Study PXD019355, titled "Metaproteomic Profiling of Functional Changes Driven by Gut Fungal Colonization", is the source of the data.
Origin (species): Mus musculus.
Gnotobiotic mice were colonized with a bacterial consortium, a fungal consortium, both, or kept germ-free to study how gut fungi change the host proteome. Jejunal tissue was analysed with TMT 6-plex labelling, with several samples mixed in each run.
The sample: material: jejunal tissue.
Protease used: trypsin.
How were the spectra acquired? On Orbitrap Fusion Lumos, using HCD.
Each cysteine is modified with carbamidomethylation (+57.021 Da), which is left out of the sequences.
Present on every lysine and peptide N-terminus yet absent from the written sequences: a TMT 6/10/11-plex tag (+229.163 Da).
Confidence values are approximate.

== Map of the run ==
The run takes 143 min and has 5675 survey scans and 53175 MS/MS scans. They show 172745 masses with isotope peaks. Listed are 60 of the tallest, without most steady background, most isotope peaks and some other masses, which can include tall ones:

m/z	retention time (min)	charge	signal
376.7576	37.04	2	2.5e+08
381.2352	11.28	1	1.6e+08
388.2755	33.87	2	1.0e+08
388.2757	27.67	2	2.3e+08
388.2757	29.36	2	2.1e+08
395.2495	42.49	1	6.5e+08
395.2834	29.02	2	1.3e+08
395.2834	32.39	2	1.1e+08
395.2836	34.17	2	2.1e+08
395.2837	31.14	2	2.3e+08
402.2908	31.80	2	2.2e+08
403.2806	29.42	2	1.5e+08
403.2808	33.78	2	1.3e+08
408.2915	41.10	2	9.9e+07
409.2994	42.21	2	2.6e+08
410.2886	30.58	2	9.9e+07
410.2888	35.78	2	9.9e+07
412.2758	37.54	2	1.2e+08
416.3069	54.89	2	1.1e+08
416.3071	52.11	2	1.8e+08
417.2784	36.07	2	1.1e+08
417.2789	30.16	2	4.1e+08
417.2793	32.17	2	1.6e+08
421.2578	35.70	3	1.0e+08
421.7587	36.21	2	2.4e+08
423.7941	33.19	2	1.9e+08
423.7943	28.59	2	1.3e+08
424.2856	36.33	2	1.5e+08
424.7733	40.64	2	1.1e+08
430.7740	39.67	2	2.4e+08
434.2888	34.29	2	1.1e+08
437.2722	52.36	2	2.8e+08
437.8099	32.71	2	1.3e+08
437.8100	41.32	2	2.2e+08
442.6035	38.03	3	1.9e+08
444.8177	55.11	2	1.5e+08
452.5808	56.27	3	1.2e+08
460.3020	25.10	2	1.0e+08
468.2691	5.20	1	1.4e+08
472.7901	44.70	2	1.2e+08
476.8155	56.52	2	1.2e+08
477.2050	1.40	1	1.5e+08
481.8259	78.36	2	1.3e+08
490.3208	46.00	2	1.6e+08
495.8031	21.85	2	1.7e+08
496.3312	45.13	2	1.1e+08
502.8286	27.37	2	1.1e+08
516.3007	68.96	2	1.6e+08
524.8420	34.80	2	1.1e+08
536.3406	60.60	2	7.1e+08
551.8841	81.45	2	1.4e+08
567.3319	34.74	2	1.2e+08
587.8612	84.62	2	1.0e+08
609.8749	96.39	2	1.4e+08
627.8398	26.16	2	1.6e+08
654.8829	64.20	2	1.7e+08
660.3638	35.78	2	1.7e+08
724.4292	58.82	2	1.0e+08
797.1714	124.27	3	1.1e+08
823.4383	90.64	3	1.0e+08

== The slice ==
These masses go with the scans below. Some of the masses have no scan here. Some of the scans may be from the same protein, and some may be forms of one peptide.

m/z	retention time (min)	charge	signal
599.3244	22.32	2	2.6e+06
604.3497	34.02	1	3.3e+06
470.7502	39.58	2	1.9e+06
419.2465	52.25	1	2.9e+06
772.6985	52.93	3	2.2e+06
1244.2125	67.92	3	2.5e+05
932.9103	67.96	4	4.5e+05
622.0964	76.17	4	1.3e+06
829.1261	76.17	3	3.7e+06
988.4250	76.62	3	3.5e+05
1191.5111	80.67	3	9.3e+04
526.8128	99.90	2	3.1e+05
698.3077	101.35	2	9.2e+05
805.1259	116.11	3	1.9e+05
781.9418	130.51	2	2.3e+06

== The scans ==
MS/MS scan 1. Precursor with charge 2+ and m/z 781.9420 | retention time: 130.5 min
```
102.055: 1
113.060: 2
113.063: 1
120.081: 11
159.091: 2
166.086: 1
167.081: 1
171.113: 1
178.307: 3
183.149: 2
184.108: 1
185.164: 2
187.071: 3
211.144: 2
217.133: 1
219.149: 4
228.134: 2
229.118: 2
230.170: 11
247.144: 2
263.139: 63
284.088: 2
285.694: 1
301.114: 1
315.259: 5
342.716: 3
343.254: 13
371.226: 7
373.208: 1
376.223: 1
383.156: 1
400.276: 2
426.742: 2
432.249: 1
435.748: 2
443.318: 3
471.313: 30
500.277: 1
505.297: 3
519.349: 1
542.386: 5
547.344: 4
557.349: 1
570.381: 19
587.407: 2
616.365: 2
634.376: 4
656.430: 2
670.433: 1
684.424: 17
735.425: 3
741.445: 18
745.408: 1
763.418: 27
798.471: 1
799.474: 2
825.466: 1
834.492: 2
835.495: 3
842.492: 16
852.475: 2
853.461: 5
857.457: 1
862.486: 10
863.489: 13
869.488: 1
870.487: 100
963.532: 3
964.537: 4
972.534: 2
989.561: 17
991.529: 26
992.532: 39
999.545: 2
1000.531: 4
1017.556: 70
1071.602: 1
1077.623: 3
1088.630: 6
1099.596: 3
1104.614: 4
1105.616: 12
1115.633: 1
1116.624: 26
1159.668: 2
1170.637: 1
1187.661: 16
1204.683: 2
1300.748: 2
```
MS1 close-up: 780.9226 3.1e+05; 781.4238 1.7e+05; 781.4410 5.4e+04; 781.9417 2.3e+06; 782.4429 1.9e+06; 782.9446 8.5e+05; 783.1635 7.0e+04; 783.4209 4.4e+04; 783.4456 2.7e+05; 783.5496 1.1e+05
Peaks accounted for:
102.055  imm(E)
120.081  imm(F)
166.086  y1
171.113  VA internal
183.149  LP-CO internal
187.071  GE internal
211.144  LP internal
219.149  FV-CO internal
228.134  QV internal
230.170  whole tag
247.144  FV internal
263.139  y2
301.114  NGE internal
315.259  a1
343.254  b1
376.223  y3
443.318  a2
471.313  b2
542.386  a3
570.381  b3
656.430  a4
684.424  b4
741.445  b5
842.492  a6
852.475  b6-H2O
853.461  b6-NH3
870.487  b6
989.561  a7
999.545  b7-H2O
1000.531  b7-NH3
1017.556  b7
1088.630  a8
1099.596  b8-NH3
1116.624  b8
1159.668  a9
1170.637  b9-NH3
1187.661  b9
1300.748  b10
Assignment: LQVNGEFVALPF
How sure: secure
Source protein: Mucin-2 (Fcgbp, E9Q9C6)

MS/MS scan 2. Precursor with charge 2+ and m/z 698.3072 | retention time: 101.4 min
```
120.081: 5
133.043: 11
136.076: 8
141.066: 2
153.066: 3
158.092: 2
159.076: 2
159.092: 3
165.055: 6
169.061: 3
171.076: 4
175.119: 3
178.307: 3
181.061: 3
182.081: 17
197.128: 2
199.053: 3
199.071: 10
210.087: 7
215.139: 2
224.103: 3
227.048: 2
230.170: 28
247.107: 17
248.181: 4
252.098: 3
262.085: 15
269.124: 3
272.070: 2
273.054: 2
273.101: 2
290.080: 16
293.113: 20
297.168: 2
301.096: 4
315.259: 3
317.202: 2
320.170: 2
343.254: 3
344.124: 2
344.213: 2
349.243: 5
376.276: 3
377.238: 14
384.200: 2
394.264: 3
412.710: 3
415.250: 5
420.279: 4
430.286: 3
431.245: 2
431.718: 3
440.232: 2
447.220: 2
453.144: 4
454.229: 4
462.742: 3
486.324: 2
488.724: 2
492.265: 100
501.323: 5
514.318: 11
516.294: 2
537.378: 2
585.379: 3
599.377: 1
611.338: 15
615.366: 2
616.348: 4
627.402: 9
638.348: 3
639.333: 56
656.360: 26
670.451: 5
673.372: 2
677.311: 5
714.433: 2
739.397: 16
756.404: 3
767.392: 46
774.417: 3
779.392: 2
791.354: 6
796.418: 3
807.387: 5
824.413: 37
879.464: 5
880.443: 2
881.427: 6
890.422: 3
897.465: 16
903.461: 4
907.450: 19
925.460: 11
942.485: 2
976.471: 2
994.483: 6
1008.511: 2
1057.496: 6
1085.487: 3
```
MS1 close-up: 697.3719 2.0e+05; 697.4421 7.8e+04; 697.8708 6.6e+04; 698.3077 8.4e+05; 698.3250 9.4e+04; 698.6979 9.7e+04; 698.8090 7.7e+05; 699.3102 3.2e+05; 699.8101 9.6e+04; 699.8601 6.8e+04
Peaks accounted for:
120.081  imm(F)
133.043  imm(C(cam))
136.076  imm(Y)
141.066  GT-H2O internal
159.076  GT internal
182.081  y1
230.170  whole tag
262.085  TC internal
272.070  CE-H2O internal
290.080  CE internal
293.113  y2-H2O
349.243  a1
377.238  b1
453.144  y3-H2O
492.265  b2
611.338  a3
639.333  b3
739.397  a4
767.392  b4
796.418  a5
807.387  b5-NH3
824.413  b5
897.465  a6
907.450  b6-H2O
925.460  b6
1057.496  a7
1085.487  b7
Assignment: FDFQGTCEY
How sure: secure
Source protein: Mucin-2 (Fcgbp, E9Q9C6)

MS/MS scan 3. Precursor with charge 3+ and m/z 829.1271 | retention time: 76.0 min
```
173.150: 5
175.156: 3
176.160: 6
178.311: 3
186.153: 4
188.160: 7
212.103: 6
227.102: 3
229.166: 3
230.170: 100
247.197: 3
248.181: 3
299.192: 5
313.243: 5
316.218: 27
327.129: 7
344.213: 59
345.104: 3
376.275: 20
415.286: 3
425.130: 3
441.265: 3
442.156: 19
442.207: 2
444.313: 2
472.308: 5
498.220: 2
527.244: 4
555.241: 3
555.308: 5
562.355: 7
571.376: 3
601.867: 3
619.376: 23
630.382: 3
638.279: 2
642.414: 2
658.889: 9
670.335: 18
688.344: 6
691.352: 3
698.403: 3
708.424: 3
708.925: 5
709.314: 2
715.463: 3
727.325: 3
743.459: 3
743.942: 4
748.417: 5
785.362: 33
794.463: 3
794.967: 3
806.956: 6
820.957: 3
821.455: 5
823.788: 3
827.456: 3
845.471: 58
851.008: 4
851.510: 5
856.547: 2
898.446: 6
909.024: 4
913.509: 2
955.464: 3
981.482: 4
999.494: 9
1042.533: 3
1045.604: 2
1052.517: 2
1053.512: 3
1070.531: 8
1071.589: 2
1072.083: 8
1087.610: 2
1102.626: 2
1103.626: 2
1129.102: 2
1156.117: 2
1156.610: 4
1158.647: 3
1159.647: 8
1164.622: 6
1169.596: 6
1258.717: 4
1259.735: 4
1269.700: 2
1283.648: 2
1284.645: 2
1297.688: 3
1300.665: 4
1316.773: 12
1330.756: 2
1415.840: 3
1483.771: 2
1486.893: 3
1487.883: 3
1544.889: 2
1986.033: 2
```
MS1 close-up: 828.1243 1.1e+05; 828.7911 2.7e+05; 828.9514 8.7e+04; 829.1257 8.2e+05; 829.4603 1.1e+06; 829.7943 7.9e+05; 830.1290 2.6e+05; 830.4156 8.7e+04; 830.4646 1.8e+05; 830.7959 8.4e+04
Peaks accounted for:
212.103  PN internal
227.102  PE internal
230.170  whole tag
316.218  a1
327.129  PND internal
344.213  b1
345.104  NDD internal
376.275  y1
415.286  GK internal
441.265  b2
442.156  PNDD internal
472.308  GGK internal
555.241  PNDDL internal
555.308  b3
562.355  y2
571.376  VGGK internal
601.867  y6^2+
619.376  y3
630.382  y7^2+
658.889  y8^2+
670.335  b4
708.424  y9^2+
708.925  y9^2+ M+1
743.942  y10^2+
748.417  y4
785.362  b5
794.463  y11^2+
794.967  y11^2+ M+1
820.957  b12^2+
821.455  b12^2+ M+1
827.456  y5-H2O
845.471  y5
851.008  y12^2+
851.510  y12^2+ M+1
898.446  b6
981.482  b7-H2O
999.494  b7
1042.533  a8
1052.517  b8-H2O
1053.512  b8-NH3
1070.531  b8
1071.589  y16^2+
1169.596  b9
1283.648  b11
1284.645  b11 M+1
1316.773  y8
1415.840  y9
Assignment: NPNDDLTAVGGKPEGWK
How sure: secure
Source protein: Mucin-2 (Fcgbp, E9Q9C6)

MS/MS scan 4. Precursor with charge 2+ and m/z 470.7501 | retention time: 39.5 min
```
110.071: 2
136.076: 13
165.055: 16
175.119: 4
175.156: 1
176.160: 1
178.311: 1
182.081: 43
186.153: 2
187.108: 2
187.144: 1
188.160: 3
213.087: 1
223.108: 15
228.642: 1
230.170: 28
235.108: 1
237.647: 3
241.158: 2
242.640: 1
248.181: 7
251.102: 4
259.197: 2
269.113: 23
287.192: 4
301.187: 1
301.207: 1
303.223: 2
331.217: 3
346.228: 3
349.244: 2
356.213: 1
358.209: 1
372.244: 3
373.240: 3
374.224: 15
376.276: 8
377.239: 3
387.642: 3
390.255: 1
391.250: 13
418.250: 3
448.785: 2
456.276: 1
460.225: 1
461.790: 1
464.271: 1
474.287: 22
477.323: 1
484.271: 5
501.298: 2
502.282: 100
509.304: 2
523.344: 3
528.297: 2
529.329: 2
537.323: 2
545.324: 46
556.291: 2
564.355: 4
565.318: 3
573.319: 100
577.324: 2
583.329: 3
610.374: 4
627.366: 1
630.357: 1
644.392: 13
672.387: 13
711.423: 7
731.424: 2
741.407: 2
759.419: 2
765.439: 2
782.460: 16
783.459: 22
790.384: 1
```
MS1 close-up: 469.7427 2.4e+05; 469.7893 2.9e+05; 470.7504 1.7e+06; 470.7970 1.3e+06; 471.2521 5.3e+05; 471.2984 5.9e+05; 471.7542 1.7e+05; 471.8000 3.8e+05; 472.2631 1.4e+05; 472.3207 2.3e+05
Peaks accounted for:
136.076  imm(Y)
182.081  y1
187.108  VS internal
230.170  whole tag
251.102  y2-H2O
259.197  a1
269.113  y2
287.192  b1
346.228  a2
356.213  b2-H2O
374.224  b2
474.287  a3
484.271  b3-H2O
502.282  b3
545.324  a4
556.291  b4-NH3
573.319  b4
644.392  a5
672.387  b5
731.424  a6
741.407  b6-H2O
759.419  b6
Assignment: GSQAVSY
How sure: secure
Source protein: Mucin-2 (Fcgbp, E9Q9C6)

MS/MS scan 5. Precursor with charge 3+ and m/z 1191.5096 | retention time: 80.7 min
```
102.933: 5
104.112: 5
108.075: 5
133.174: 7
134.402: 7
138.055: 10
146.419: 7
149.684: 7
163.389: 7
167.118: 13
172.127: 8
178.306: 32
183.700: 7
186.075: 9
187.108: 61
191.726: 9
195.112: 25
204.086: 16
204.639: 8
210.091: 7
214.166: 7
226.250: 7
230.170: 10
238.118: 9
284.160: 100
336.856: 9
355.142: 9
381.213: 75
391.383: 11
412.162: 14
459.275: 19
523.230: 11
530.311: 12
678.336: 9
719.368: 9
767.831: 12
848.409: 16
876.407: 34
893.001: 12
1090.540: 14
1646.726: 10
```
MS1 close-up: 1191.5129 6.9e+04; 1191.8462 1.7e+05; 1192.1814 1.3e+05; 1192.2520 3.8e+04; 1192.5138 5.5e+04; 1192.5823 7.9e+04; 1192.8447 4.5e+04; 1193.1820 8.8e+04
Peaks accounted for:
167.118  PP-CO internal
187.108  y2
195.112  PP internal
230.170  whole tag
284.160  y3
355.142  PPC internal
381.213  y4
412.162  CGPP internal
459.275  b2
523.230  PPCPA internal
530.311  b3
848.409  a6
876.407  b6
1090.540  b8
Assignment: TQAGCEITCPDNSHYELCGPPCPASCPPPA
How sure: uncertain
Source protein: Mucin-2 (Fcgbp, E9Q9C6), if the peptide is right

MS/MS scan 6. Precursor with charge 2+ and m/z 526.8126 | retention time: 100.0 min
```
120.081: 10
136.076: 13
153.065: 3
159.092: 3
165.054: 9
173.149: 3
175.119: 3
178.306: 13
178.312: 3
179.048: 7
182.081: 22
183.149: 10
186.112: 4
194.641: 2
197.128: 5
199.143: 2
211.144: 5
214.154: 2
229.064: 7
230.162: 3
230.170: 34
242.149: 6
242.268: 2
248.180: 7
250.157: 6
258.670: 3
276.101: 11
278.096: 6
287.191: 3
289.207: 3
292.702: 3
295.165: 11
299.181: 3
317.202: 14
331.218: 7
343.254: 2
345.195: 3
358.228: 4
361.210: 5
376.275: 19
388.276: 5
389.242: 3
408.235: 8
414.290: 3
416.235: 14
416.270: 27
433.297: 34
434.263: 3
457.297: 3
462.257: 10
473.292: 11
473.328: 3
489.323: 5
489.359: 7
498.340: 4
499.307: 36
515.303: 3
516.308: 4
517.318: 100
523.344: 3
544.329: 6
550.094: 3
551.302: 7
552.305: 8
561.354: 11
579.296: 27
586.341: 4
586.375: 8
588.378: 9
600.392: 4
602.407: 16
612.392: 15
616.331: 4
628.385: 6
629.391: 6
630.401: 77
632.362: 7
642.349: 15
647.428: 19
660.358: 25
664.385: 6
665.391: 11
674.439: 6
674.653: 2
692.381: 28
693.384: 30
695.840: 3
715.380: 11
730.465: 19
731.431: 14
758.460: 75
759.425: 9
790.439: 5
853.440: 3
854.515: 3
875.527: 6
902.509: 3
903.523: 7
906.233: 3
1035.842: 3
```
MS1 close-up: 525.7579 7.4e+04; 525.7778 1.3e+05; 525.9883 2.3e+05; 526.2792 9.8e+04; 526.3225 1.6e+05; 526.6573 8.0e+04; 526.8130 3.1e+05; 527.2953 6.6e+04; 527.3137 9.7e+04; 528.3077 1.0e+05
Peaks accounted for:
136.076  imm(Y)
182.081  y1
230.170  whole tag
289.207  a1
295.165  y2
317.202  b1
388.276  a2
416.270  b2
489.323  a3
499.307  b3-H2O
517.318  b3
602.407  a4
612.392  b4-H2O
630.401  b4
730.465  a5
758.460  b5
854.515  b6-NH3
Assignment: SVTLQIY
How sure: secure
Source protein: Mucin-2 (Fcgbp, E9Q9C6)

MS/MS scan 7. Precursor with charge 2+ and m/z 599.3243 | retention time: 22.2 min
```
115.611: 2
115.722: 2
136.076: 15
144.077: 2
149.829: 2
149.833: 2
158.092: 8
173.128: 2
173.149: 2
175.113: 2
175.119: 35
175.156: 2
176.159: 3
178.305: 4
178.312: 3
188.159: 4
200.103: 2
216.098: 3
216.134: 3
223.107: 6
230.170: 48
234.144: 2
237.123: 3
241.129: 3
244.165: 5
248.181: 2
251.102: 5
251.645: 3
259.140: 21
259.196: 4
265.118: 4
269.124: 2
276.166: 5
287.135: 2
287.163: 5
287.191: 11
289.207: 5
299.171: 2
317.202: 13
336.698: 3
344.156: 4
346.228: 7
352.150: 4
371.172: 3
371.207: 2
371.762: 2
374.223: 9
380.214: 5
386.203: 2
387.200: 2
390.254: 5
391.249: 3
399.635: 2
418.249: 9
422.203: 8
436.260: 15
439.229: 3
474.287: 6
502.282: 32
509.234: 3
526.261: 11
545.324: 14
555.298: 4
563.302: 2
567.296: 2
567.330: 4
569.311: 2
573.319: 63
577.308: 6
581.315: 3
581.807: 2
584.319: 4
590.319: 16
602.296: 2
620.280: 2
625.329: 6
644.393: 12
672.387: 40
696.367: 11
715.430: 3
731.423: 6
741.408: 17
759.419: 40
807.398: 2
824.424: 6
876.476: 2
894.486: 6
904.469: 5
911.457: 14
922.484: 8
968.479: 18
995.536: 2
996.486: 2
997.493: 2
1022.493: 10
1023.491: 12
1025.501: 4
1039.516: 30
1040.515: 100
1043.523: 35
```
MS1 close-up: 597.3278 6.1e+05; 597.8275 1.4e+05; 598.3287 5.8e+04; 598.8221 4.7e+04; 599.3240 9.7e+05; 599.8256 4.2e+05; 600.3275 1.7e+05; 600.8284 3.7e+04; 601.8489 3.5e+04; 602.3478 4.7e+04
Against scan 4, this peptide measures about 257.15 Da heavier. Shared peaks include scan 4's b1, b2, b3, b4, b5 and b6. Moved by the same mass: scan 4's y1 to 439.229 (y3 here), y2 to 526.261 (y4 here).
Peaks accounted for:
136.076  imm(Y)
158.092  y1-NH3
175.119  y1
200.103  QA internal
216.098  SQ internal
223.107  SY-CO internal
230.170  whole tag
237.123  YT-CO internal
251.102  SY internal
259.140  y2-NH3
259.196  a1
265.118  YT internal
269.124  SQA-H2O internal
276.166  y2
287.135  SQA internal
287.191  b1
299.171  QAV internal
346.228  a2
352.150  SYT internal
374.223  b2
386.203  SQAV internal
422.203  y3-NH3
439.229  y3
474.287  a3
502.282  b3
509.234  y4-NH3
526.261  y4
545.324  a4
573.319  b4
590.319  p-H2O^2+
625.329  y5
644.393  a5
672.387  b5
696.367  y6
731.423  a6
741.408  b6-H2O
759.419  b6
807.398  y7-NH3
824.424  y7
894.486  a7
904.469  b7-H2O
911.457  y8
922.484  b7
Assignment: GSQAVSYTR
How sure: secure
Source protein: Mucin-2 (Fcgbp, E9Q9C6)

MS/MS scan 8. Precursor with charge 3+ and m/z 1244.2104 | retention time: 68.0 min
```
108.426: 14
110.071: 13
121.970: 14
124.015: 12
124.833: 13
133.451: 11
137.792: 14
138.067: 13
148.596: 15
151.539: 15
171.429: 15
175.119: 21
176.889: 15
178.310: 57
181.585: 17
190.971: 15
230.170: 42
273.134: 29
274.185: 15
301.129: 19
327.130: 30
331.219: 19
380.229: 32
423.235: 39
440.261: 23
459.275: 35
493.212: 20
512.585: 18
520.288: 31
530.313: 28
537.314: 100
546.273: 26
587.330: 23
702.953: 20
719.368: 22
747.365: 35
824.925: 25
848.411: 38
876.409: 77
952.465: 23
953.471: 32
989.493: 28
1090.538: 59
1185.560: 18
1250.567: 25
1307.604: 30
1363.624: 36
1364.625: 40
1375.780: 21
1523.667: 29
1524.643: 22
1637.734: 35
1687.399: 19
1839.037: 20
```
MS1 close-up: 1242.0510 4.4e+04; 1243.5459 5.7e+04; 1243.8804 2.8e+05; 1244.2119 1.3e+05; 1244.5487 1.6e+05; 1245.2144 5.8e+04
Peaks accounted for:
110.071  imm(H)
175.119  y1
230.170  whole tag
273.134  HY-CO internal
301.129  HY internal
327.130  PDN internal
331.219  b1
423.235  y4-NH3
440.261  y4
459.275  b2
520.288  y5-NH3
530.313  b3
537.314  y5
587.330  b4
719.368  a5
747.365  b5
848.411  a6
876.409  b6
952.465  y9
953.471  y9 M+1
989.493  b7
1090.538  b8
1250.567  b9
1363.624  y13
1364.625  y13 M+1
Assignment: TQAGCEITCPDNSHYELCGPPCPASCPPPAR selected as M+2
How sure: favoured
Runners-up: TQAGCEITCPDN(+0.98)SHYELCGPPCPASCPPPAR selected as M+1 (outside chance)
Either deamidation, or the instrument picked a heavier isotope.
Source protein: Mucin-2 (Fcgbp, E9Q9C6)

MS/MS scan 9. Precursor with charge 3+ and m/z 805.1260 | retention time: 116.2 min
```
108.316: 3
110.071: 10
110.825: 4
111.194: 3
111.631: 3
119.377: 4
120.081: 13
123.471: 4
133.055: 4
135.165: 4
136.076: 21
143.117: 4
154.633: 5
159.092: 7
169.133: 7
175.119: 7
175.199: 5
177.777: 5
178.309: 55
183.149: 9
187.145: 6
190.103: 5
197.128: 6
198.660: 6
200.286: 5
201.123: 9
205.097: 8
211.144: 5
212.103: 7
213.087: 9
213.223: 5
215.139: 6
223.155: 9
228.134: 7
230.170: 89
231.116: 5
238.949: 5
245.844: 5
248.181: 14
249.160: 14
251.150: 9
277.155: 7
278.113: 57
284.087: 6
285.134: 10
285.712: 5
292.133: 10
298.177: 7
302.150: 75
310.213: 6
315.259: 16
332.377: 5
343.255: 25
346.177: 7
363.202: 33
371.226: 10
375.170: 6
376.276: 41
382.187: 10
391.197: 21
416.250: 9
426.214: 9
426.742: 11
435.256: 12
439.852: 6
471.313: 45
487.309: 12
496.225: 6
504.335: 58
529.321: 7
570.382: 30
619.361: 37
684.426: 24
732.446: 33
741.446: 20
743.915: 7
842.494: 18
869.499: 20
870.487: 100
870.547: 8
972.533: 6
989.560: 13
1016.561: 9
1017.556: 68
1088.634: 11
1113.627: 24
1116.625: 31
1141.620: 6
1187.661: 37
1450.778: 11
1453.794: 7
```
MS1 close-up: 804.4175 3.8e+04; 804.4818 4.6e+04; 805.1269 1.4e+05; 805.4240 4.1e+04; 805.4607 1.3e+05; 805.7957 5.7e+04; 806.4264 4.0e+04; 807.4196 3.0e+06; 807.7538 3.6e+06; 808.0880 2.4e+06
Relative to scan 1, this peptide measures about 850.49 Da heavier. Shared peaks include scan 1's b2, b3, b4, b5, b6, b7, b8 and b9. Shifted by that mass: scan 1's y2 to 1113.627 (y7 here).
Peaks accounted for:
110.071  imm(H)
120.081  imm(F)
183.149  LP-CO internal
211.144  LP internal
223.155  HL-CO internal
228.134  QV internal
230.170  whole tag
251.150  HL internal
285.134  FH internal
315.259  a1
343.255  b1
376.276  y1
382.187  PFH internal
426.742  y5-NH3^2+
435.256  y5^2+
471.313  b2
487.309  y2-NH3
504.335  y2
570.382  b3
619.361  y3
684.426  b4
732.446  y4
741.446  b5
842.494  a6
869.499  y5
870.487  b6
989.560  a7
1017.556  b7
1088.634  a8
1113.627  y7
1116.625  b8
1187.661  b9
Assignment: LQVNGEFVALPFHLDQK
How sure: secure
Source protein: Mucin-2 (Fcgbp, E9Q9C6)

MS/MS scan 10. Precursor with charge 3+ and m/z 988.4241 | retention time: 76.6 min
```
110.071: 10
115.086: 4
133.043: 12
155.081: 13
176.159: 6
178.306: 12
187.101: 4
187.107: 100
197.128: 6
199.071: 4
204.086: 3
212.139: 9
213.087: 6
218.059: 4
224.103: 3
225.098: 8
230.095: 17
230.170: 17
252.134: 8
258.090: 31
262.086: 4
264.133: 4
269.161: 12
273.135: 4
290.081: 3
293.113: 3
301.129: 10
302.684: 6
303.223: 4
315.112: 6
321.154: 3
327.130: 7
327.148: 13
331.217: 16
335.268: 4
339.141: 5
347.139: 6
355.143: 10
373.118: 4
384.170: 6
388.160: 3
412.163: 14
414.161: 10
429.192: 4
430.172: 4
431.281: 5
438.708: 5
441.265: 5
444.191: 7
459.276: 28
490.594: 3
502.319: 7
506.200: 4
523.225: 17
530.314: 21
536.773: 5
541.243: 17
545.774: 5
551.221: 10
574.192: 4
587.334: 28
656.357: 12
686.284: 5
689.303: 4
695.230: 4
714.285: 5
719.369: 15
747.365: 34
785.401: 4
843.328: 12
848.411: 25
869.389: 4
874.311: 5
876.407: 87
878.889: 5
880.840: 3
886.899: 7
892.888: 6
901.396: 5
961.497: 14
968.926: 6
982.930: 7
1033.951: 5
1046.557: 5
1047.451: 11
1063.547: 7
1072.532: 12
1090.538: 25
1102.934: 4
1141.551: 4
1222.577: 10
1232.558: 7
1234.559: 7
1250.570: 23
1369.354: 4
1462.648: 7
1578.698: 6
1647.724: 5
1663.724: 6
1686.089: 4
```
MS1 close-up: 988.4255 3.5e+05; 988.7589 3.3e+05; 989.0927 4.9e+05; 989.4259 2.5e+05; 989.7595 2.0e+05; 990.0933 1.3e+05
Peaks accounted for:
110.071  imm(H)
133.043  imm(C(cam))
155.081  GP internal
187.107  y2
213.087  PD internal
218.059  GC internal
225.098  SH internal
230.095  CP-CO internal
230.170  whole tag
252.134  GPP internal
258.090  CP internal
262.086  TC internal
273.135  HY-CO internal
290.081  CE internal
293.113  YE internal
301.129  HY internal
303.223  a1
315.112  CGP internal
327.130  PDN internal
331.217  b1
339.141  NSH internal
347.139  y3
355.143  PPC internal
373.118  CPD internal
388.160  SHY internal
412.163  CGPP internal
414.161  PDNS internal
430.172  HYE internal
431.281  a2
441.265  b2-H2O
444.191  y4
459.276  b2
502.319  a3
530.314  b3
541.243  y5
551.221  PDNSH internal
587.334  b4
714.285  PDNSHY internal
719.369  a5
747.365  b5
848.411  a6
876.407  b6
1072.532  b8-H2O
1090.538  b8
1222.577  a9
1232.558  b9-H2O
1250.570  b9
1462.648  b11
1663.724  b13
Assignment: TQAGCEITCPDNSHYELCGPPCPA
How sure: secure
Source protein: Mucin-2 (Fcgbp, E9Q9C6)

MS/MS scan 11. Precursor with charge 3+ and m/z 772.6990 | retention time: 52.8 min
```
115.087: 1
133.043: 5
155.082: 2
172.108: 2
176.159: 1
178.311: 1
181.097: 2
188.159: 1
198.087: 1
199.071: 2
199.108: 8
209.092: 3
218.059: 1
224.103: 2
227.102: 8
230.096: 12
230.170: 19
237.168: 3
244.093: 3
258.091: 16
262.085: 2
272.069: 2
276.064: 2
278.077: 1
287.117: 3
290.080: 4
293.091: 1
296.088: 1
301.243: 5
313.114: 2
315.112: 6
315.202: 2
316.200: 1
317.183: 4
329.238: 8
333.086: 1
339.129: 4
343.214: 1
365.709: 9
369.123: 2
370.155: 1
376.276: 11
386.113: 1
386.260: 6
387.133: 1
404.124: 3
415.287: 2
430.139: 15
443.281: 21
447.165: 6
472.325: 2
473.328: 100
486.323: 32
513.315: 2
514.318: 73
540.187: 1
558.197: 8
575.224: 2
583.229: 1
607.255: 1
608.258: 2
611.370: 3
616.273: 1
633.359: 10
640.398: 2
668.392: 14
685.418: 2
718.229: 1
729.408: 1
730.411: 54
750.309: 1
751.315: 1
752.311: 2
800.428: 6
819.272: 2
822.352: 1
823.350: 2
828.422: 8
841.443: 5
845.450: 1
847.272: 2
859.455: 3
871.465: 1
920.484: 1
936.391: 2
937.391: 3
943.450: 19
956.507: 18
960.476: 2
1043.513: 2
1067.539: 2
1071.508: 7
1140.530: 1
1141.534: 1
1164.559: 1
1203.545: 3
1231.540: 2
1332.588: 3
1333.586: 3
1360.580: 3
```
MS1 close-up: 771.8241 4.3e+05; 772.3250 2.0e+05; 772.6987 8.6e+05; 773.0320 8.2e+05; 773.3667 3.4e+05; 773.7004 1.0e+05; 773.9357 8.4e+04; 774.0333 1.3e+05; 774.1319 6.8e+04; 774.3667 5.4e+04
Peaks accounted for:
133.043  imm(C(cam))
155.082  PG internal
199.108  EP-CO internal
209.092  EP-H2O internal
218.059  GC internal
227.102  EP internal
230.096  PC-CO internal
230.170  whole tag
237.168  y2^2+
244.093  DQ internal
258.091  PC internal
262.085  CE-CO internal
272.069  CE-H2O internal
276.064  CD internal
290.080  CE internal
301.243  a1
315.112  PGC internal
317.183  y3^2+
329.238  b1
333.086  GCD internal
365.709  y4^2+
369.123  CEP-H2O internal
376.276  y1
386.260  b2
387.133  CEP internal
404.124  CDQ internal
415.287  a3
430.139  PGCD internal
443.281  b3
473.328  y2
486.323  a4
514.318  b4
558.197  PGCDQ internal
611.370  b5
633.359  y3
640.398  a6
668.392  b6
718.229  PGCDQC internal
730.411  y4
800.428  a7
828.422  b7
841.443  y5-H2O
859.455  y5
943.450  b8
956.507  y6
1043.513  a9
1067.539  y7-H2O
1071.508  b9
1203.545  a10
1231.540  b10
1332.588  a11
1333.586  a11 M+1
1360.580  b11
Assignment: VGGAPGCDQCEPEPCPK
How sure: secure
Source protein: Mucin-2 (Fcgbp, E9Q9C6)

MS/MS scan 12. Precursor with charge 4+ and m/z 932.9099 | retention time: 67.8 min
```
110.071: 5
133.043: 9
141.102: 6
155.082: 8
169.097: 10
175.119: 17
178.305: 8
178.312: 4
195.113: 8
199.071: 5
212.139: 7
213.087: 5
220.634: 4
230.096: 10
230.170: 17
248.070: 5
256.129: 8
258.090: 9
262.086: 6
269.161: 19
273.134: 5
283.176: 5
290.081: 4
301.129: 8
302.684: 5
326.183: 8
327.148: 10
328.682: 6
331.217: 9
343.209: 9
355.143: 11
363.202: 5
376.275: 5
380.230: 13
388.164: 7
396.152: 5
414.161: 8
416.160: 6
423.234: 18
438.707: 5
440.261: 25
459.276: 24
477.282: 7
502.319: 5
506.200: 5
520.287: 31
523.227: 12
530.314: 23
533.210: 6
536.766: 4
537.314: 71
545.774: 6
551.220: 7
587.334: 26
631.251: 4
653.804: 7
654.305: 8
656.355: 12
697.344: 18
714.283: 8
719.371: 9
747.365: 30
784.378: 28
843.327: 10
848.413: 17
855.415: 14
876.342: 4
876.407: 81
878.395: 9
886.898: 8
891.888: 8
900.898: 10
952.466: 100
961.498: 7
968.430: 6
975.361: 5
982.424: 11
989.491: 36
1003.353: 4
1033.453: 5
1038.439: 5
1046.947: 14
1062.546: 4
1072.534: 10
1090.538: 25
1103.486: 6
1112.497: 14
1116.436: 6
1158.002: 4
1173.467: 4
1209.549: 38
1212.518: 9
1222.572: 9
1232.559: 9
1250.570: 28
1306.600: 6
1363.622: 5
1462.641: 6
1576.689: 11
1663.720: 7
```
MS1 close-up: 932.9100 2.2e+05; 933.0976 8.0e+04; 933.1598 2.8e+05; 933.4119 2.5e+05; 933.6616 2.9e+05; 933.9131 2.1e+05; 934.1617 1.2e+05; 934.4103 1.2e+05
Against scan 10, this peptide measures about 765.36 Da heavier. Shared peaks include scan 10's b3, b4, b5, b6, b8, b9, b11 and b13. Moved by the same mass: that scan's y2 to 952.466 (y9 here), y3 to 1112.497 (y10 here), y4 to 1209.549 (y11 here), y5 to 1306.600 (y12 here).
Peaks accounted for:
110.071  imm(H)
133.043  imm(C(cam))
141.102  PA-CO internal
155.082  GP internal
169.097  PA internal
175.119  y1
195.113  PP internal
213.087  PD internal
220.634  y4^2+
230.096  CP-CO internal
230.170  whole tag
248.070  SC internal
256.129  PAS internal
258.090  CP internal
262.086  TC internal
269.161  y5^2+
273.134  HY-CO internal
290.081  CE internal
301.129  HY internal
326.183  y3-NH3
331.217  b1
343.209  y3
355.143  PPC internal
363.202  PPPA internal
388.164  SHY internal
414.161  PDNS internal
416.160  CPAS internal
423.234  y4-NH3
440.261  y4
459.276  b2
502.319  a3
520.287  y5-NH3
530.314  b3
537.314  y5
551.220  PDNSH internal
587.334  b4
653.804  y12^2+
654.305  y12^2+ M+1
697.344  y6
714.283  PDNSHY internal
719.371  a5
747.365  b5
784.378  y7
848.413  a6
855.415  y8
876.407  b6
891.888  b14-H2O^2+
900.898  b14^2+
952.466  y9
961.498  a7
982.424  b15^2+
989.491  b7
1033.453  y18^2+
1038.439  b16-NH3^2+
1046.947  b16^2+
1062.546  a8
1072.534  b8-H2O
1090.538  b8
1103.486  b17^2+
1112.497  y10
1209.549  y11
1222.572  a9
1232.559  b9-H2O
1250.570  b9
1306.600  y12
1363.622  y13
1462.641  b11
1576.689  b12
1663.720  b13
Assignment: TQAGCEITCPDNSHYELCGPPCPASCPPPAR
How sure: secure
Source protein: Mucin-2 (Fcgbp, E9Q9C6)

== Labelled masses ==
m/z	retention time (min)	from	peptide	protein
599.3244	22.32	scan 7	GSQAVSYTR	Fcgbp
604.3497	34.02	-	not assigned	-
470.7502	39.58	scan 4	GSQAVSY	Fcgbp
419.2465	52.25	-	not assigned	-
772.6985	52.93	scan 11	VGGAPGCDQCEPEPCPK	Fcgbp
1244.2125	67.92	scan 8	TQAGCEITCPDNSHYELCGPPCPASCPPPAR selected as M+2 (uncertain)	Fcgbp
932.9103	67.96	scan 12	TQAGCEITCPDNSHYELCGPPCPASCPPPAR	Fcgbp
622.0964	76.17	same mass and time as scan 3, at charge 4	NPNDDLTAVGGKPEGWK	Fcgbp
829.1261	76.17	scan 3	NPNDDLTAVGGKPEGWK	Fcgbp
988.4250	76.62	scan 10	TQAGCEITCPDNSHYELCGPPCPA	Fcgbp
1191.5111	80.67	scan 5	TQAGCEITCPDNSHYELCGPPCPASCPPPA (uncertain)	Fcgbp, if the peptide is right
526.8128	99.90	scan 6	SVTLQIY	Fcgbp
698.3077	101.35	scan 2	FDFQGTCEY	Fcgbp
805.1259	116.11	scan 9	LQVNGEFVALPFHLDQK	Fcgbp
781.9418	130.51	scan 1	LQVNGEFVALPF	Fcgbp

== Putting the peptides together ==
- Scans 1, 2, 3, 4, 6, 7, 8, 9, 10, 11 and 12: 10 peptides of Mucin-2 (Fcgbp, E9Q9C6). These scans cover residues 1522-1552, 1668-1676, 1702-1717, 1731-1747 and 1797-1830 of its 2583 residues. Scan 5 may belong here too.